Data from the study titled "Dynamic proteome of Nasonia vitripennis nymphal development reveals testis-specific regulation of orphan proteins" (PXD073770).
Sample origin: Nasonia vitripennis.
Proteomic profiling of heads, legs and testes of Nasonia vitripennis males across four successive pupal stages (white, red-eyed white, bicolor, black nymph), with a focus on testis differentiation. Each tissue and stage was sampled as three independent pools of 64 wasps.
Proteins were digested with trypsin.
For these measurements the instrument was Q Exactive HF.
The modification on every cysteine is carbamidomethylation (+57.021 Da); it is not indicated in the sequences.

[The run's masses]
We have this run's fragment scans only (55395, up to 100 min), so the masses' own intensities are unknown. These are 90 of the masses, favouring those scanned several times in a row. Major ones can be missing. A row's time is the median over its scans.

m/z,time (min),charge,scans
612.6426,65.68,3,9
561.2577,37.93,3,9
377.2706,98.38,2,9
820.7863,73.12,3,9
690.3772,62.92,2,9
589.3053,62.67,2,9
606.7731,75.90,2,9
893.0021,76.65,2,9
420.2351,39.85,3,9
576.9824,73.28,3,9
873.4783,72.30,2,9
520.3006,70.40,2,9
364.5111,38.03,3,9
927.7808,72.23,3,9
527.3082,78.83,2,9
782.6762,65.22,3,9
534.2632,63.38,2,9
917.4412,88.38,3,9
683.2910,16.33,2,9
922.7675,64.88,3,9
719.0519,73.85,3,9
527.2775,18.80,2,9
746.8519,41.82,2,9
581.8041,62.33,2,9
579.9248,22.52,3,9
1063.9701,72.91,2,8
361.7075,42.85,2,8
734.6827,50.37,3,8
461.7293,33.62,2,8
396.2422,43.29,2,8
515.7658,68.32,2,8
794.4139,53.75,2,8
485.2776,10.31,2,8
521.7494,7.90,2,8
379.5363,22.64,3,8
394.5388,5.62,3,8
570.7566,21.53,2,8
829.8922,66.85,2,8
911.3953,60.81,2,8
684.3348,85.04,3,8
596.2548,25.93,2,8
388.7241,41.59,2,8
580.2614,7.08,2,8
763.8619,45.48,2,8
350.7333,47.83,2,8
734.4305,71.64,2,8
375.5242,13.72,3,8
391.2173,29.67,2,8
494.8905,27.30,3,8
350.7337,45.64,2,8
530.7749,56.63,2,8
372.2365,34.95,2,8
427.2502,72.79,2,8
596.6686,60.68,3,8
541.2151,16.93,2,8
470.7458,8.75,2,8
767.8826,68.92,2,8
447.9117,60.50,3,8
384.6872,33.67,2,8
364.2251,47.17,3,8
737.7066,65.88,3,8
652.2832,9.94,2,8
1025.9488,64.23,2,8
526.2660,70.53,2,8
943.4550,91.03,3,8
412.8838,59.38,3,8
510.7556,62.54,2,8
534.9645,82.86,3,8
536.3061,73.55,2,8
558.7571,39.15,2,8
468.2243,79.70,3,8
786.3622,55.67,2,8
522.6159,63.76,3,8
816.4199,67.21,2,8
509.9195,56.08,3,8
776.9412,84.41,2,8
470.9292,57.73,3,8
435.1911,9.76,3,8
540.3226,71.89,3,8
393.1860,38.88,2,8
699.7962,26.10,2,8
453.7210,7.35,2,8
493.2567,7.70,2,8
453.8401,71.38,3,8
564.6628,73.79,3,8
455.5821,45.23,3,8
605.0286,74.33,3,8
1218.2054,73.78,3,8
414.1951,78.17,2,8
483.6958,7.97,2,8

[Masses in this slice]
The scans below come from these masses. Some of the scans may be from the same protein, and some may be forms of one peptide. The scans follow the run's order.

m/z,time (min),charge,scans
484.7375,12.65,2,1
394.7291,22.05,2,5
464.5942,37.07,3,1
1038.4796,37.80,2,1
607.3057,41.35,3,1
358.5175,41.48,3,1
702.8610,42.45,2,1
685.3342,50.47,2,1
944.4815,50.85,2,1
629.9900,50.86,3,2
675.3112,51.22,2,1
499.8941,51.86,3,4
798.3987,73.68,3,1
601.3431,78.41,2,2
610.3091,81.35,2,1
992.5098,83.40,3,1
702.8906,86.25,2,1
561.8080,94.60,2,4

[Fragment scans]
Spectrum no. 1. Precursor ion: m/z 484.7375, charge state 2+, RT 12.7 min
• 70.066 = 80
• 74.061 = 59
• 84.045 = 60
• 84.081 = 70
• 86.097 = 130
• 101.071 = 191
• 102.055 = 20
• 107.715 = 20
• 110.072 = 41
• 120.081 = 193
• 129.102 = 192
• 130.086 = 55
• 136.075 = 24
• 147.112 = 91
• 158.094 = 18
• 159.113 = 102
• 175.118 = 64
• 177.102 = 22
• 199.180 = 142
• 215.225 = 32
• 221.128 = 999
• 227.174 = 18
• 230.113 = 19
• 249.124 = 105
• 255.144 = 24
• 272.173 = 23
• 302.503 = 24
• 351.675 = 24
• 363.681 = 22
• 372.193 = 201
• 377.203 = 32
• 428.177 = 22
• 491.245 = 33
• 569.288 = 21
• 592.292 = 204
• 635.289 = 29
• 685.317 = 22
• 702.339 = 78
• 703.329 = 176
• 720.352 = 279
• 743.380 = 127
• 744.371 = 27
Peptide candidates:
#1 TFQTNTEK (0.99)
Annotation:
a1	74.06
E-18 immonium	84.05
K-17 immonium	84.08
Q immonium	101.07
E immonium	102.06
F immonium	120.08
y1-18	129.10
y1-17	130.09
y1	147.11
a2	221.13
int(QT)	230.11
b2	249.12
y6-18(2+)	351.68
y3	377.20
y4	491.25
y5	592.29
y6-18	702.34
y6-17	703.33
y6	720.35

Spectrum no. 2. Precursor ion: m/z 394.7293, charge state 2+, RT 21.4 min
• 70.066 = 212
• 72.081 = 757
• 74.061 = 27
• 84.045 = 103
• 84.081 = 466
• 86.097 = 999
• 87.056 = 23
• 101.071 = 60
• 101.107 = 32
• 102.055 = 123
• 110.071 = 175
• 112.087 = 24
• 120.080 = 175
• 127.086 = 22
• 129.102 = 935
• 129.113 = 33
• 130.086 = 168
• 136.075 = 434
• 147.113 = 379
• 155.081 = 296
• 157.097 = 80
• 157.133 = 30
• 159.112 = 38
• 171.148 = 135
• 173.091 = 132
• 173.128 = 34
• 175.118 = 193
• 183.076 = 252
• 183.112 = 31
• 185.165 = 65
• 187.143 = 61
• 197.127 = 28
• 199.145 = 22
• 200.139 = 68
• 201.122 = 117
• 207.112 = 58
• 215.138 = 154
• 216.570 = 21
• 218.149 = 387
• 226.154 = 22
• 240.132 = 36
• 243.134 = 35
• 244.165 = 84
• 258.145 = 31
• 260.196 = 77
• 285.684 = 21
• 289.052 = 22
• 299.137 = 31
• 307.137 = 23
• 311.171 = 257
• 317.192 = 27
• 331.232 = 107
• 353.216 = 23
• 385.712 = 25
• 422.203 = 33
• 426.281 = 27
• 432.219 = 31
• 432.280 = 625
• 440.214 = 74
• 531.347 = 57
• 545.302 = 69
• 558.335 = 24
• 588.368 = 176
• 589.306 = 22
Peptide candidates:
#1 EAGVTLAK (0.99)
Annotation:
V immonium	72.08
T immonium	74.06
E-18 immonium	84.05
K-17 immonium	84.08
L/I immonium	86.10
K immonium	101.11
a1	102.06
y1-18	129.10
y1-17	130.09
y1	147.11
int(GV)	157.10
a2	173.09
b2-18	183.08
int(TL-28)	187.14
int(TL-18)	197.13
y2-18	200.14
y2-17	201.12
int(TL)	215.14
y2	218.15
int(GVT-18)	240.13
int(GVT)	258.15
y6-18(2+)	285.68
y3	331.23
y4	432.28
b5-18	440.21
y5	531.35
y6	588.37

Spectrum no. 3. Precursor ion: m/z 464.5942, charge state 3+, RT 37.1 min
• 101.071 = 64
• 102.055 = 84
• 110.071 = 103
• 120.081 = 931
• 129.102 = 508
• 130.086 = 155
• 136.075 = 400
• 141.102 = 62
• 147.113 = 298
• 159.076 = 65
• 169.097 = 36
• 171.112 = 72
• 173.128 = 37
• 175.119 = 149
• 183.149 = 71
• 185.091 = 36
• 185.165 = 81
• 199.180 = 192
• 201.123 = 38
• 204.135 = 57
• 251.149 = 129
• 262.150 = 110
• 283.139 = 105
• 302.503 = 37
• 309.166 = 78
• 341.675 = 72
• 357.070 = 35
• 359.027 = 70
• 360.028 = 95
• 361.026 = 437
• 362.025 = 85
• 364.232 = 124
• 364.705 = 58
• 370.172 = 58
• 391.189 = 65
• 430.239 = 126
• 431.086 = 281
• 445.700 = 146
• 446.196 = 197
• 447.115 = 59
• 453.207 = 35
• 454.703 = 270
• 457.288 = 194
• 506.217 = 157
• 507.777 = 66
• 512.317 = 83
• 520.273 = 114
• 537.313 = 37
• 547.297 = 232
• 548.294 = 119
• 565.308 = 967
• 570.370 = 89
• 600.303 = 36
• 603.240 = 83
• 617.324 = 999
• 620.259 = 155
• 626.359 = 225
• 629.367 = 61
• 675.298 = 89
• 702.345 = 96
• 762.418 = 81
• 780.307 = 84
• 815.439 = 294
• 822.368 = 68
Peptide candidates:
#1 LHLSNPLPANSTK (0.99)
Annotation:
H immonium	110.07
y1-18	129.10
y1-17	130.09
y1	147.11
b2	251.15
int(PAN)	283.14
y6(2+)	309.17
b3	364.23
int(PANS)	370.17
y5	520.27
a5	537.31
b5-18	547.30
b5	565.31
y6-17	600.30
y6	617.32

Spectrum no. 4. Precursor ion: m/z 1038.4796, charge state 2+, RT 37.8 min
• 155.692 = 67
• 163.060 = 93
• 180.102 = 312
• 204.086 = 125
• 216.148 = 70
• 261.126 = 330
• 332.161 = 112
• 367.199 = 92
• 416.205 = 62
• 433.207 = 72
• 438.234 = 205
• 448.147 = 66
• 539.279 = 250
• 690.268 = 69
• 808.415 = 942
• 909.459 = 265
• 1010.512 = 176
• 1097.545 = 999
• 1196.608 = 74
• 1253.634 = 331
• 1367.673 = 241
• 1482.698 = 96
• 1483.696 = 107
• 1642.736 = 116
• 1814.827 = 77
Peptide candidates:
#1 LM[Oxidation]ATCDNGVSTTPTATAGYK selected as M+1 (0.99)
Annotation:
b2	261.13
b3	332.16
y3	367.20
b4	433.21
y4	438.23
int(ATCD)	448.15
y5	539.28
b6-18	690.27
y8	808.42
y9	909.46
y10	1010.51
y11	1097.55
y12	1196.61
y13	1253.63
y14	1367.67
y15	1482.70
y15 13C	1483.70
y16	1642.74
y18	1814.83

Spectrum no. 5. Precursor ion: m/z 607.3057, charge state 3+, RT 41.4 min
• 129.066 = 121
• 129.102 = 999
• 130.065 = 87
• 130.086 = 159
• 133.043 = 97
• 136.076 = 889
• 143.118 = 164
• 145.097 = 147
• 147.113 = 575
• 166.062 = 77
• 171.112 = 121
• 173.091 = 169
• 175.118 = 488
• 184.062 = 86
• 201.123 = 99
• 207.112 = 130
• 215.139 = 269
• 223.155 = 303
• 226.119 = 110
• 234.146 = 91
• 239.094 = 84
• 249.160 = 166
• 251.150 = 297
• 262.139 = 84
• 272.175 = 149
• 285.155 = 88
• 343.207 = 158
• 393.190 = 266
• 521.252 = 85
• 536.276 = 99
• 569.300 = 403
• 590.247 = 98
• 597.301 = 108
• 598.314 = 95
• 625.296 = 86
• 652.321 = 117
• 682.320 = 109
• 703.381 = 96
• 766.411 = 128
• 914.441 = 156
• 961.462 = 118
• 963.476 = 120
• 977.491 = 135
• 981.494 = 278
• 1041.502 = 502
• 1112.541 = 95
Peptide candidates:
#1 ATAVDIHAPVM[Oxidation]EPEPAR (0.90)
Annotation:
a2	145.10
b2	173.09
y1	175.12
b3-18	226.12
y5(2+)	285.16
y3	343.21
y9(2+)	521.25
y5	569.30
y11(2+)	625.30
y9	1041.50
y10	1112.54

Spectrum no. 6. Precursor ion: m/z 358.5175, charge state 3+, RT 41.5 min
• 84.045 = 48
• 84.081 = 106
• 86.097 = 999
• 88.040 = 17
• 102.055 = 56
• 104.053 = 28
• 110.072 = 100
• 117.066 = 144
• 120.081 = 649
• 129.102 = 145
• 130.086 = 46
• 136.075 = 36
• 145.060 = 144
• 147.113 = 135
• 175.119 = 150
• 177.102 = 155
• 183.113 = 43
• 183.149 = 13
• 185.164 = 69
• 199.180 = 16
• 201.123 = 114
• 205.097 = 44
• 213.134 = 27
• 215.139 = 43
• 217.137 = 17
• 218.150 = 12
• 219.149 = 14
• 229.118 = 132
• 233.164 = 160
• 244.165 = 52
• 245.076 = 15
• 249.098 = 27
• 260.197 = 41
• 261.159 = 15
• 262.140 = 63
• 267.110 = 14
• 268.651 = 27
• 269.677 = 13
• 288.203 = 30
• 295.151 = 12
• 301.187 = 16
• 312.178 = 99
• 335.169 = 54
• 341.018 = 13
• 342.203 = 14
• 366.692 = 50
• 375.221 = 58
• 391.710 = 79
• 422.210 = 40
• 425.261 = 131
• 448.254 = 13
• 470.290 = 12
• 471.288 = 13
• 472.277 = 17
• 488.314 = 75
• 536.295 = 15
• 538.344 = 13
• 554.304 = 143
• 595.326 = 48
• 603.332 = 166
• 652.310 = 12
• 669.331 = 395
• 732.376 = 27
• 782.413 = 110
Peptide candidates:
#1 SGFIDEIHR (0.99)
Annotation:
E-18 immonium	84.05
L/I immonium	86.10
D immonium	88.04
E immonium	102.06
H immonium	110.07
a2	117.07
F immonium	120.08
b2	145.06
y1	175.12
int(GF-28)	177.10
int(ID-28)	201.12
int(GF)	205.10
y3(2+)	213.13
int(ID)	229.12
int(FI-28)	233.16
int(DE)	245.08
int(FI)	261.16
y4-18(2+)	268.65
y2-17	295.15
y2	312.18
y5(2+)	335.17
y6(2+)	391.71
y3	425.26
y4-18	536.30
y4	554.30
y5-17	652.31
y5	669.33
y6	782.41

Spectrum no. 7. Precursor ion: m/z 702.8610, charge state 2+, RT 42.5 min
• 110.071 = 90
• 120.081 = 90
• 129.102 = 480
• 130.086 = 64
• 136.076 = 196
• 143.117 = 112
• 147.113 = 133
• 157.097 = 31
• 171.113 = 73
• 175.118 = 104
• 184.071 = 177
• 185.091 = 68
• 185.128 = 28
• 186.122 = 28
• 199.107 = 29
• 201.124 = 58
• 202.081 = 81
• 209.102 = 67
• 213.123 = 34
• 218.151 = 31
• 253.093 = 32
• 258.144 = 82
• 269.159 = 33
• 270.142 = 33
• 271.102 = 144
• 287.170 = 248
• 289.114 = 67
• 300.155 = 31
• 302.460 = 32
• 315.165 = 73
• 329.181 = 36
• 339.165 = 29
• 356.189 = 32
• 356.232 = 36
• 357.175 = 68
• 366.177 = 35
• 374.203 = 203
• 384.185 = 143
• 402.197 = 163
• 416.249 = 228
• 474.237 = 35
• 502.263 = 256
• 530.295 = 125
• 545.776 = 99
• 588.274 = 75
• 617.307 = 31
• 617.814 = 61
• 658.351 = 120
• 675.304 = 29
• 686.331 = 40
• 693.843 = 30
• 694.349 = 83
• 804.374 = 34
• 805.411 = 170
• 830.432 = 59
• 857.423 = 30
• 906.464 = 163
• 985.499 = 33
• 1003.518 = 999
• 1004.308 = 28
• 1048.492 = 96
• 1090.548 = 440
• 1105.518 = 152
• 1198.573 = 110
Peptide candidates:
#1 GSGLSPTFQNPTAK (0.99)
Annotation:
F immonium	120.08
y1-18	129.10
y1-17	130.09
int(GL-28)	143.12
y1	147.11
int(SP-28)	157.10
int(GL)	171.11
b3-18	184.07
int(SP)	185.09
int(PT)	199.11
y2-17	201.12
b3	202.08
y2	218.15
int(SGL)	258.14
int(PTA)	270.14
a4	287.17
b4	315.17
a5	374.20
b5-18	384.19
b5	402.20
y4	416.25
int(PTFQ)	474.24
y9(2+)	502.26
y5	530.30
y10(2+)	545.78
int(PTFQN)	588.27
y6	658.35
prec-17(2+)	694.35
y7	805.41
y8	906.46
y9-18	985.50
y9	1003.52
y10	1090.55

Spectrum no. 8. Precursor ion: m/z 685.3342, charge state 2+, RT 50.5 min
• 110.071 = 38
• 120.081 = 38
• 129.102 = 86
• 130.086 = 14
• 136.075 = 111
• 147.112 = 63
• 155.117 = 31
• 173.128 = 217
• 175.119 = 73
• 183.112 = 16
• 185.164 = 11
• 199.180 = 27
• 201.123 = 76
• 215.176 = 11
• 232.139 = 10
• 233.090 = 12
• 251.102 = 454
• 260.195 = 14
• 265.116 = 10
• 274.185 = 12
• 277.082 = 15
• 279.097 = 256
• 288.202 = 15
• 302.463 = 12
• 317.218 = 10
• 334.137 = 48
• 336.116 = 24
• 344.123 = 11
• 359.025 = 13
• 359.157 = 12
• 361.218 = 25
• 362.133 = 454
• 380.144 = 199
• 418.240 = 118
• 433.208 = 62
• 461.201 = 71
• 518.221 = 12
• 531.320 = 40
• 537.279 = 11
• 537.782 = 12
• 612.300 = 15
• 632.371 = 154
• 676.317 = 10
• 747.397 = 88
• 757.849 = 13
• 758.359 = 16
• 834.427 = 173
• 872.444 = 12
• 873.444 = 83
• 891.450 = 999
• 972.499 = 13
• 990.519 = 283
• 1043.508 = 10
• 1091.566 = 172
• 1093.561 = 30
Peptide candidates:
#1 DYTVGSDTIGSVR (0.99)
Annotation:
Y immonium	136.08
int(TV-28)	173.13
y1	175.12
int(TV-18)	183.11
int(TV)	201.12
a2	251.10
int(YT)	265.12
y2	274.19
b2	279.10
int(VGSD)	359.16
y3	361.22
b3-18	362.13
b3	380.14
y4	418.24
b4-18	461.20
b5-18	518.22
y5	531.32
y11-18(2+)	537.28
y11-18(2+) 13C	537.78
y6	632.37
y7	747.40
y8	834.43
y9-18	873.44
y9	891.45
y10-18	972.50
y10	990.52
y11	1091.57

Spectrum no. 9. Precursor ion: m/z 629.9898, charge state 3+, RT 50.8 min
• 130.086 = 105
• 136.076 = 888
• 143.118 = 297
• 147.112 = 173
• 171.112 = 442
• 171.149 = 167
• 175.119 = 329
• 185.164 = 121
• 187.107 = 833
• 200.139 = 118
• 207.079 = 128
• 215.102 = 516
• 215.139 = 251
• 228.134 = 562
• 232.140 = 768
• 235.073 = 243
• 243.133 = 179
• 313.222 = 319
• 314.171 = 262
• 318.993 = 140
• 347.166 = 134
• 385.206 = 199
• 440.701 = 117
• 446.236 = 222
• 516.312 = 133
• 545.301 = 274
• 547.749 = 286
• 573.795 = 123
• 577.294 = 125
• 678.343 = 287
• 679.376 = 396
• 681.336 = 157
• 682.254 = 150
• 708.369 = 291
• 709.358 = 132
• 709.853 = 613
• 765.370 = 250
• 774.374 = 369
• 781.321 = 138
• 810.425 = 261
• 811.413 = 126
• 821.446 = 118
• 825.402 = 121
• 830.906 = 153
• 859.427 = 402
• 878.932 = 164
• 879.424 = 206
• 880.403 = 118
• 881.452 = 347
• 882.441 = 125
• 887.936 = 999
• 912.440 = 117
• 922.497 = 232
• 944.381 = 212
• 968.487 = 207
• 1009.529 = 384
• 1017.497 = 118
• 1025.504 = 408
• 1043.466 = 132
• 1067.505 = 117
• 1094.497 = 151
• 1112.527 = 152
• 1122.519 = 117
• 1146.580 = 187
Peptide candidates:
#1 IGGLEGGGTHSTLYVVDGR (0.99)
Annotation:
Y immonium	136.08
a2	143.12
b2	171.11
y1	175.12
int(VD-28)	187.11
a3	200.14
int(VD)	215.10
int(TL)	215.14
b3	228.13
y2	232.14
int(LE)	243.13
int(VVD)	314.17
y3	347.17
y4	446.24
y5	545.30
y10(2+)	573.80
y13(2+)	681.34
y6	708.37
y14(2+)	709.85
y15-18(2+)	765.37
y15(2+)	774.37
y7	821.45
y16(2+)	830.91
y17(2+)	859.43
y18-18(2+)	878.93
b10	879.42
y18(2+)	887.94
y8	922.50
y9	1009.53
b12	1067.51
y10	1146.58

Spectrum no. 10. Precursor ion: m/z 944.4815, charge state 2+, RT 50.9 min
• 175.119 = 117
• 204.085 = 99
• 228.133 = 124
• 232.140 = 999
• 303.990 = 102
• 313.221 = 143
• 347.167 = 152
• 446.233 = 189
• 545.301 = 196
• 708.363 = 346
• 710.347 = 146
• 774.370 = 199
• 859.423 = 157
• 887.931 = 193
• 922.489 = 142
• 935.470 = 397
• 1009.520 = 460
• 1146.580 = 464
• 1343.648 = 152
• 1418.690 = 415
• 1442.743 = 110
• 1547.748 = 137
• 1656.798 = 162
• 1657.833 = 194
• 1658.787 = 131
Same neutral mass as scan 9, in a different charge state and at about the same time. The peaks in common include scan 9's y5, y6, y8, y9, y10, y15(2+), y17(2+) and y18(2+).
Peptide candidates:
#1 IGGLEGGGTHSTLYVVDGR (0.99)
Annotation:
y1	175.12
b3	228.13
y2	232.14
y3	347.17
y4	446.23
y5	545.30
y6	708.36
y15(2+)	774.37
y17(2+)	859.42
y18(2+)	887.93
y8	922.49
prec-18(2+)	935.47
y9	1009.52
y10	1146.58
b14	1343.65
y14	1418.69
y15	1547.75
b17	1656.80

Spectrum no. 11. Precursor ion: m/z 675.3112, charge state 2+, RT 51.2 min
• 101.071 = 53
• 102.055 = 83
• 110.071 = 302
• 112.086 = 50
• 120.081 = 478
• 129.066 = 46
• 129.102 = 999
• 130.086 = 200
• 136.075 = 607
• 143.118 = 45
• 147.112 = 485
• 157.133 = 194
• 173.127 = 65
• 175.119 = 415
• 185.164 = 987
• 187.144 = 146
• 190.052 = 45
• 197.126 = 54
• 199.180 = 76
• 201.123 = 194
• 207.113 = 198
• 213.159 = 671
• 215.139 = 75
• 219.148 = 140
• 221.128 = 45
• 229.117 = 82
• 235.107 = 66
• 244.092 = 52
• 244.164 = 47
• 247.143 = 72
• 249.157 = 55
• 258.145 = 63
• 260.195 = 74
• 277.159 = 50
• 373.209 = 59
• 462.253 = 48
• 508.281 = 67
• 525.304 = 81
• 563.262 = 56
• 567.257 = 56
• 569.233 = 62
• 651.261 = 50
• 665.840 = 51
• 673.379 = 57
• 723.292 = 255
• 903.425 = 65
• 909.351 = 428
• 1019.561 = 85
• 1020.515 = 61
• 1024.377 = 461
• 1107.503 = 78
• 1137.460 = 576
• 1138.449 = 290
Peptide candidates:
#1 LVLDGECCLDR (0.99)
Annotation:
E immonium	102.06
R-17 immonium	112.09
y1	175.12
a2	185.16
b2	213.16
y4	563.26
y9(2+)	569.23
y5	723.29
y7	909.35
y8	1024.38
y9	1137.46

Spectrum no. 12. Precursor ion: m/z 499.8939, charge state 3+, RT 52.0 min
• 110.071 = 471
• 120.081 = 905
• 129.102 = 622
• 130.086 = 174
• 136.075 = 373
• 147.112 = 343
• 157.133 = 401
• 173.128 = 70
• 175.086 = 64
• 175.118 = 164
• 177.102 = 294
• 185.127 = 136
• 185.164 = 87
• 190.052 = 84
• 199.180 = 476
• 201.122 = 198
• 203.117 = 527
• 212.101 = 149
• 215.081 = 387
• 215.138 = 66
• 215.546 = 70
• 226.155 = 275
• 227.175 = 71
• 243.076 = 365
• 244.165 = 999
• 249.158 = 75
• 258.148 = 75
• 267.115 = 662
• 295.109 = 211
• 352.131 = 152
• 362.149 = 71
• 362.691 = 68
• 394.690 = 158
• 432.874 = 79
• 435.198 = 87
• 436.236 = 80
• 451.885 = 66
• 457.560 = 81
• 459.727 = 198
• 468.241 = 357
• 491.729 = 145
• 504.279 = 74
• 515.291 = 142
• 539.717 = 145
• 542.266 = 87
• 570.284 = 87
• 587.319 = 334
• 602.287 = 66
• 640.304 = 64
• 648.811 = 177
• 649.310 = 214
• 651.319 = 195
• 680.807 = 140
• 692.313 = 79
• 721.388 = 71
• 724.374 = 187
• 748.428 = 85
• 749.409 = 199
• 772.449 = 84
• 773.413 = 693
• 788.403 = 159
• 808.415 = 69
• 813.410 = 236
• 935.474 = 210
Peptide candidates: no peptide assigned

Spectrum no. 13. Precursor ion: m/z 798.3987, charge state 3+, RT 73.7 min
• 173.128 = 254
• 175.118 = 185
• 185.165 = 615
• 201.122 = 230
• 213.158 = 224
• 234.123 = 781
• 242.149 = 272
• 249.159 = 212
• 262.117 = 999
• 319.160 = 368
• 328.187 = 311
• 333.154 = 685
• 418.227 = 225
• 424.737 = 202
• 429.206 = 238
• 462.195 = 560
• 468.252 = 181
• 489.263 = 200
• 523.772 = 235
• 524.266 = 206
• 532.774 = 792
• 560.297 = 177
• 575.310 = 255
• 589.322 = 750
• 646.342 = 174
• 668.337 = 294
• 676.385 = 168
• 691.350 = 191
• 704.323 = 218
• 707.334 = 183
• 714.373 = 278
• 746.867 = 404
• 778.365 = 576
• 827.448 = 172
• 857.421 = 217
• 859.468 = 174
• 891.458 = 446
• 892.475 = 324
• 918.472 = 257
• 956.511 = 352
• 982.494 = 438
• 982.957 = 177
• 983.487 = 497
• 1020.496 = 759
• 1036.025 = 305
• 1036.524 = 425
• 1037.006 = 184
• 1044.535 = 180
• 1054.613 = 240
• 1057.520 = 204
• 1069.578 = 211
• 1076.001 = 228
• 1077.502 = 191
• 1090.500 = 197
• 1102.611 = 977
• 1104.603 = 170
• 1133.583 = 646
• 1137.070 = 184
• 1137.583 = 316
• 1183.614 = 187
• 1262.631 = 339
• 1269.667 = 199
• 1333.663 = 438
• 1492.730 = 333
Peptide candidates:
#1 VIDVEDEVPIFHQSSYEASVK selected as M+2 (0.50)
Annotation:
a2	185.17
b2	213.16
b3	328.19
y13(2+)	746.87
y17(2+)	982.96
y13	1492.73

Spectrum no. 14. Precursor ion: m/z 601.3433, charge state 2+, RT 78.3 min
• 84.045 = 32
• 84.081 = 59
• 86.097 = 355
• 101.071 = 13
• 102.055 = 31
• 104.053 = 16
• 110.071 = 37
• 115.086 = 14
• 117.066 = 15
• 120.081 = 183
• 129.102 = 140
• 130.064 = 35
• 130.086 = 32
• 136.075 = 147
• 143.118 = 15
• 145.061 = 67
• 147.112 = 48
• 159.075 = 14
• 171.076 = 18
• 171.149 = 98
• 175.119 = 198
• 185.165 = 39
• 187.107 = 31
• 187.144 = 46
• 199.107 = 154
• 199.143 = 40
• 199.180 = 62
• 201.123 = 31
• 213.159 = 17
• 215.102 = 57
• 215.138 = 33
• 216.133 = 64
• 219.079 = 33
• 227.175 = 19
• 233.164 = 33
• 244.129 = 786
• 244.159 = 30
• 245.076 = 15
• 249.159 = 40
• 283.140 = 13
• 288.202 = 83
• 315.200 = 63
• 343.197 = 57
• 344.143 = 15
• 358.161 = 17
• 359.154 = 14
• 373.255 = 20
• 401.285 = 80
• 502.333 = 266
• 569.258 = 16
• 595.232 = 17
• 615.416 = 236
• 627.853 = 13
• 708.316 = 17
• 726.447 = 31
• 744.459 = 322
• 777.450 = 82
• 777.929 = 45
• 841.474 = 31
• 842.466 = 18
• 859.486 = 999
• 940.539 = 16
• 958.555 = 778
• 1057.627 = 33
Peptide candidates:
#1 SGVVDELTLLR (0.99)
Annotation:
E-18 immonium	84.05
L/I immonium	86.10
E immonium	102.06
a2	117.07
b2	145.06
int(VV-28)	171.15
y1	175.12
int(VD-28)	187.11
int(LT-28)	187.14
int(VV)	199.14
int(LL-28)	199.18
int(VD)	215.10
int(LT)	215.14
a3	216.13
int(LL)	227.18
b3	244.13
int(DE)	245.08
y2	288.20
a4	315.20
b4	343.20
int(VDE)	344.14
int(DEL)	358.16
y3	401.29
y4	502.33
b6-18	569.26
y5	615.42
y6-18	726.45
y6	744.46
y7-18	841.47
y7-17	842.47
y7	859.49
y8-18	940.54
y8	958.56
y9	1057.63

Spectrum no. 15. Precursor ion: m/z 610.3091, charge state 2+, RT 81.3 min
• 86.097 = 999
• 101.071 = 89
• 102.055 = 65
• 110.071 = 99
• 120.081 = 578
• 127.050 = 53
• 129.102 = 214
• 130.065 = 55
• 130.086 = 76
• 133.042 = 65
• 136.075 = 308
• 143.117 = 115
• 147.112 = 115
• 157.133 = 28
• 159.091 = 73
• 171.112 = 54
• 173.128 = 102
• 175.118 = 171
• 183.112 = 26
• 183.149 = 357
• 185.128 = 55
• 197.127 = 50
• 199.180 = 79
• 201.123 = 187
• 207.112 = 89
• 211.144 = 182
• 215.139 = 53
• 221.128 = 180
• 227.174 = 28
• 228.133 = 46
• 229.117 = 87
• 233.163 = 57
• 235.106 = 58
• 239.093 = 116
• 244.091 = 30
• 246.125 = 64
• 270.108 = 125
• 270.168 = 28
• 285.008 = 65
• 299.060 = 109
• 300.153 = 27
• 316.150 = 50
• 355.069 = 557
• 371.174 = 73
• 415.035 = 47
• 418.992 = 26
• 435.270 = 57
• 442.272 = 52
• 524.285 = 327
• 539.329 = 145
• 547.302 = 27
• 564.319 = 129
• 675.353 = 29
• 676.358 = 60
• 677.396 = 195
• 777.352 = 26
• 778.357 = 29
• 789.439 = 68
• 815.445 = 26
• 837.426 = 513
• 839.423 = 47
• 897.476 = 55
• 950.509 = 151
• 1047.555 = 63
Peptide candidates:
#1 GDPLCLELFR (0.99)
Annotation:
L/I immonium	86.10
E immonium	102.06
F immonium	120.08
C(cam) immonium	133.04
y1	175.12
int(PL-28)	183.15
int(PL)	211.14
b3	270.11
int(PLC)	371.17
y3	435.27
y8(2+)	524.29
y5	677.40
y6	837.43
y7	950.51
y8	1047.56

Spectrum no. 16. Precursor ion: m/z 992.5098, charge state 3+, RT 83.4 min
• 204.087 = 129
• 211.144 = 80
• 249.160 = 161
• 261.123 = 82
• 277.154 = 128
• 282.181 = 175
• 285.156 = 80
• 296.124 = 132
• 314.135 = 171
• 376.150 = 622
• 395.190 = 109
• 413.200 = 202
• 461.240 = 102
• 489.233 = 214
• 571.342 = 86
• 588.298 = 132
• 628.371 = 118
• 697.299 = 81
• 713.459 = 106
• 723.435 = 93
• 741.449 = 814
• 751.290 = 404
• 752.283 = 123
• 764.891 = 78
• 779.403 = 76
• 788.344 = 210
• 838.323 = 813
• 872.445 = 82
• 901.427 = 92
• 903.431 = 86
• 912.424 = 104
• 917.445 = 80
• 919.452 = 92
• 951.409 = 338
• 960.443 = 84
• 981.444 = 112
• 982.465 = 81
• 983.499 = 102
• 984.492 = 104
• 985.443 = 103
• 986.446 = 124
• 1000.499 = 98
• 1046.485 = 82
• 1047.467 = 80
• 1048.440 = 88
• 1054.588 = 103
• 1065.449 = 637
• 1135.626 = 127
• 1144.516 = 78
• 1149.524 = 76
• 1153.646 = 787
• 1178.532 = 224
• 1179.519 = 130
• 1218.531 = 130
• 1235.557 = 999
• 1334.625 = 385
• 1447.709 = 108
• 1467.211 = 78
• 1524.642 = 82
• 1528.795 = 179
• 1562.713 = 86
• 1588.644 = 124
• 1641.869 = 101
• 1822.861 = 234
Peptide candidates:
#1 SKLELGIPDTVPYDIVGLNLSGCEEEK (0.90)
Annotation:
int(IP)	211.14
int(PY)	261.12
int(GLN)	285.16
int(PDT-18)	296.12
int(PDT)	314.14
y6(2+)	376.15
int(PDTV)	413.20
int(TVPY)	461.24
int(PYDI)	489.23
b5	571.34
int(PYDIV)	588.30
b6	628.37
a7	713.46
b7-18	723.44
b7	741.45
y6	751.29
b14(2+)	764.89
y7	838.32
y8	951.41
b10	1054.59
y9	1065.45
b11-18	1135.63
b11	1153.65
y10	1178.53
y11-17	1218.53
y11	1235.56
y12	1334.63
y13	1447.71
b14	1528.80
y14	1562.71
b15	1641.87
y16	1822.86

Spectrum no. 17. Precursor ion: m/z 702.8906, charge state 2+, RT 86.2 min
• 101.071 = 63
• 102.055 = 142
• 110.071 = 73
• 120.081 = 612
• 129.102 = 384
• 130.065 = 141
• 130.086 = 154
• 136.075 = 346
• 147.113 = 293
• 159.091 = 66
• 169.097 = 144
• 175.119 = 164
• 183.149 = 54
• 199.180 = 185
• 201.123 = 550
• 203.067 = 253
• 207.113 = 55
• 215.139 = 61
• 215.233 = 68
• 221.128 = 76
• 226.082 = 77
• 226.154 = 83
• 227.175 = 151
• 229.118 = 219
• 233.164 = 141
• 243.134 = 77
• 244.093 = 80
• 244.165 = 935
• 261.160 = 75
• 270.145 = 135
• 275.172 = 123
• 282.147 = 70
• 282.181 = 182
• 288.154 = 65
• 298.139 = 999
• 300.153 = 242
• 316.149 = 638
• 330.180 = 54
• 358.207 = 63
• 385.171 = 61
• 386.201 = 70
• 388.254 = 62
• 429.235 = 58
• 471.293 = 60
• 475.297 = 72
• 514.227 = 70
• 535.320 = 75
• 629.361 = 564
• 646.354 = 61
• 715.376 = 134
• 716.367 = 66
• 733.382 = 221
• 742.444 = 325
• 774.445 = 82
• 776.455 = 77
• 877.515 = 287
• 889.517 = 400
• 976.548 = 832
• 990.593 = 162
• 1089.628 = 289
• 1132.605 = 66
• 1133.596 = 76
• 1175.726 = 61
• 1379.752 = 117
Peptide candidates:
#1 DSLLSFLGTNIPK (0.99)
Annotation:
F immonium	120.08
y1-18	129.10
y1-17	130.09
y1	147.11
int(LL-28)	199.18
int(SL)	201.12
b2	203.07
y2-18	226.15
int(LL)	227.18
int(FL-28)	233.16
y2	244.17
int(FL)	261.16
a3	288.15
b3-18	298.14
b3	316.15
int(LGTN)	386.20
b4	429.24
y4	471.29
y6	629.36
y7	742.44
y8	889.52
y9	976.55
y10	1089.63
Likely co-fragmented peptide: EVALLTQIFLGAK/2 at m/z 701.92, with b2 229.12, y3 275.17, b3 300.15, y4 388.25, y5 535.32, y8 877.52, y9 990.59

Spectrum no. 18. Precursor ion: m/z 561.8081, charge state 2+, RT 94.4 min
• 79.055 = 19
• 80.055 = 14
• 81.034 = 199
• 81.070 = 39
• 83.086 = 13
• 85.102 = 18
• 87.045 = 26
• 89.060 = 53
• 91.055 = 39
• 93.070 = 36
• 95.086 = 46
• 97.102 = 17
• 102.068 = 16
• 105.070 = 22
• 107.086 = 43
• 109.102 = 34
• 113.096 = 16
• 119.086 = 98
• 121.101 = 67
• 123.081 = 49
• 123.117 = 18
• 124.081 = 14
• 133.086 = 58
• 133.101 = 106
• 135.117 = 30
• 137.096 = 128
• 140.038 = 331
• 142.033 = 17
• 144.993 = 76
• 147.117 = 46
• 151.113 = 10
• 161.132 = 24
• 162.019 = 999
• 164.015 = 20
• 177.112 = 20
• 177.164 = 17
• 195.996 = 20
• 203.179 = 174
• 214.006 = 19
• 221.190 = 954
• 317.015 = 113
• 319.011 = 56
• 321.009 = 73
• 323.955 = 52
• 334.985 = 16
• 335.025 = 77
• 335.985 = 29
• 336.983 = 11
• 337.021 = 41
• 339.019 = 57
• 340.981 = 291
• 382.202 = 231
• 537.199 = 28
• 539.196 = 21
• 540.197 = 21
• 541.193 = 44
Peptide candidates: no reliable match

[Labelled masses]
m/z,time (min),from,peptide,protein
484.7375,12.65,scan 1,TFQTNTEK,N-acetyl-D-glucosamine kinase (A0A7M7LJR5)
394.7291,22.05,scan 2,EAGVTLAK,N-acetyl-D-glucosamine kinase (A0A7M7LJR5)
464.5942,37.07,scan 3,LHLSNPLPANSTK,Scavenger receptor class B member 1 (A0A7M7G348)
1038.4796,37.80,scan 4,LM[Oxidation]ATCDNGVSTTPTATAGYK selected as M+1,N-acetyl-D-glucosamine kinase (A0A7M7LJR5)
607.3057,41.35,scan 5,ATAVDIHAPVM[Oxidation]EPEPAR,Cadherin domain-containing protein (A0A7M7GDE0)
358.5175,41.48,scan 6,SGFIDEIHR,N-acetyl-D-glucosamine kinase (A0A7M7LJR5)
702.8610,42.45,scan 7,GSGLSPTFQNPTAK,Scavenger receptor class B member 1 (A0A7M7G348)
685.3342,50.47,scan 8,DYTVGSDTIGSVR,N-acetyl-D-glucosamine kinase (A0A7M7LJR5)
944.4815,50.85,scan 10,IGGLEGGGTHSTLYVVDGR,N-acetyl-D-glucosamine kinase (A0A7M7LJR5)
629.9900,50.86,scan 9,IGGLEGGGTHSTLYVVDGR,N-acetyl-D-glucosamine kinase (A0A7M7LJR5)
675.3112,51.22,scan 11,LVLDGECCLDR,Constitutive coactivator of PPAR-gamma-like protein 1 homolog (A0A7M7R2X9)
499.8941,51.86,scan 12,unassigned,-
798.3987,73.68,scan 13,VIDVEDEVPIFHQSSYEASVK selected as M+2 (only a guess),"Cadherin domain-containing protein (A0A7M7GDE0), if the peptide is right"
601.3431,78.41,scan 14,SGVVDELTLLR,N-acetyl-D-glucosamine kinase (A0A7M7LJR5)
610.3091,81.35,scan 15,GDPLCLELFR,N-acetyl-D-glucosamine kinase (A0A7M7LJR5)
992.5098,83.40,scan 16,SKLELGIPDTVPYDIVGLNLSGCEEEK,N-acetyl-D-glucosamine kinase (A0A7M7LJR5)
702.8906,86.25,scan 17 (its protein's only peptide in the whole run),DSLLSFLGTNIPK,Signal recognition particle 19 kDa protein (A0A7M7G9C2) (rests on one peptide)
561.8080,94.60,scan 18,unassigned,-

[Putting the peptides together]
- Scans 1, 2, 4, 6, 8, 9, 10, 14, 15 and 16: 9 peptides of N-acetyl-D-glucosamine kinase (100122843, A0A7M7LJR5). These scans cover residues 25-43, 76-102, 121-133, 247-264, 301-320, 345-352 and 373-392 of its 402 residues.
- Scans 3 and 7: 2 peptides of Scavenger receptor class B member 1 (A0A7M7G348). These scans cover residues 490-516 of its 522 residues.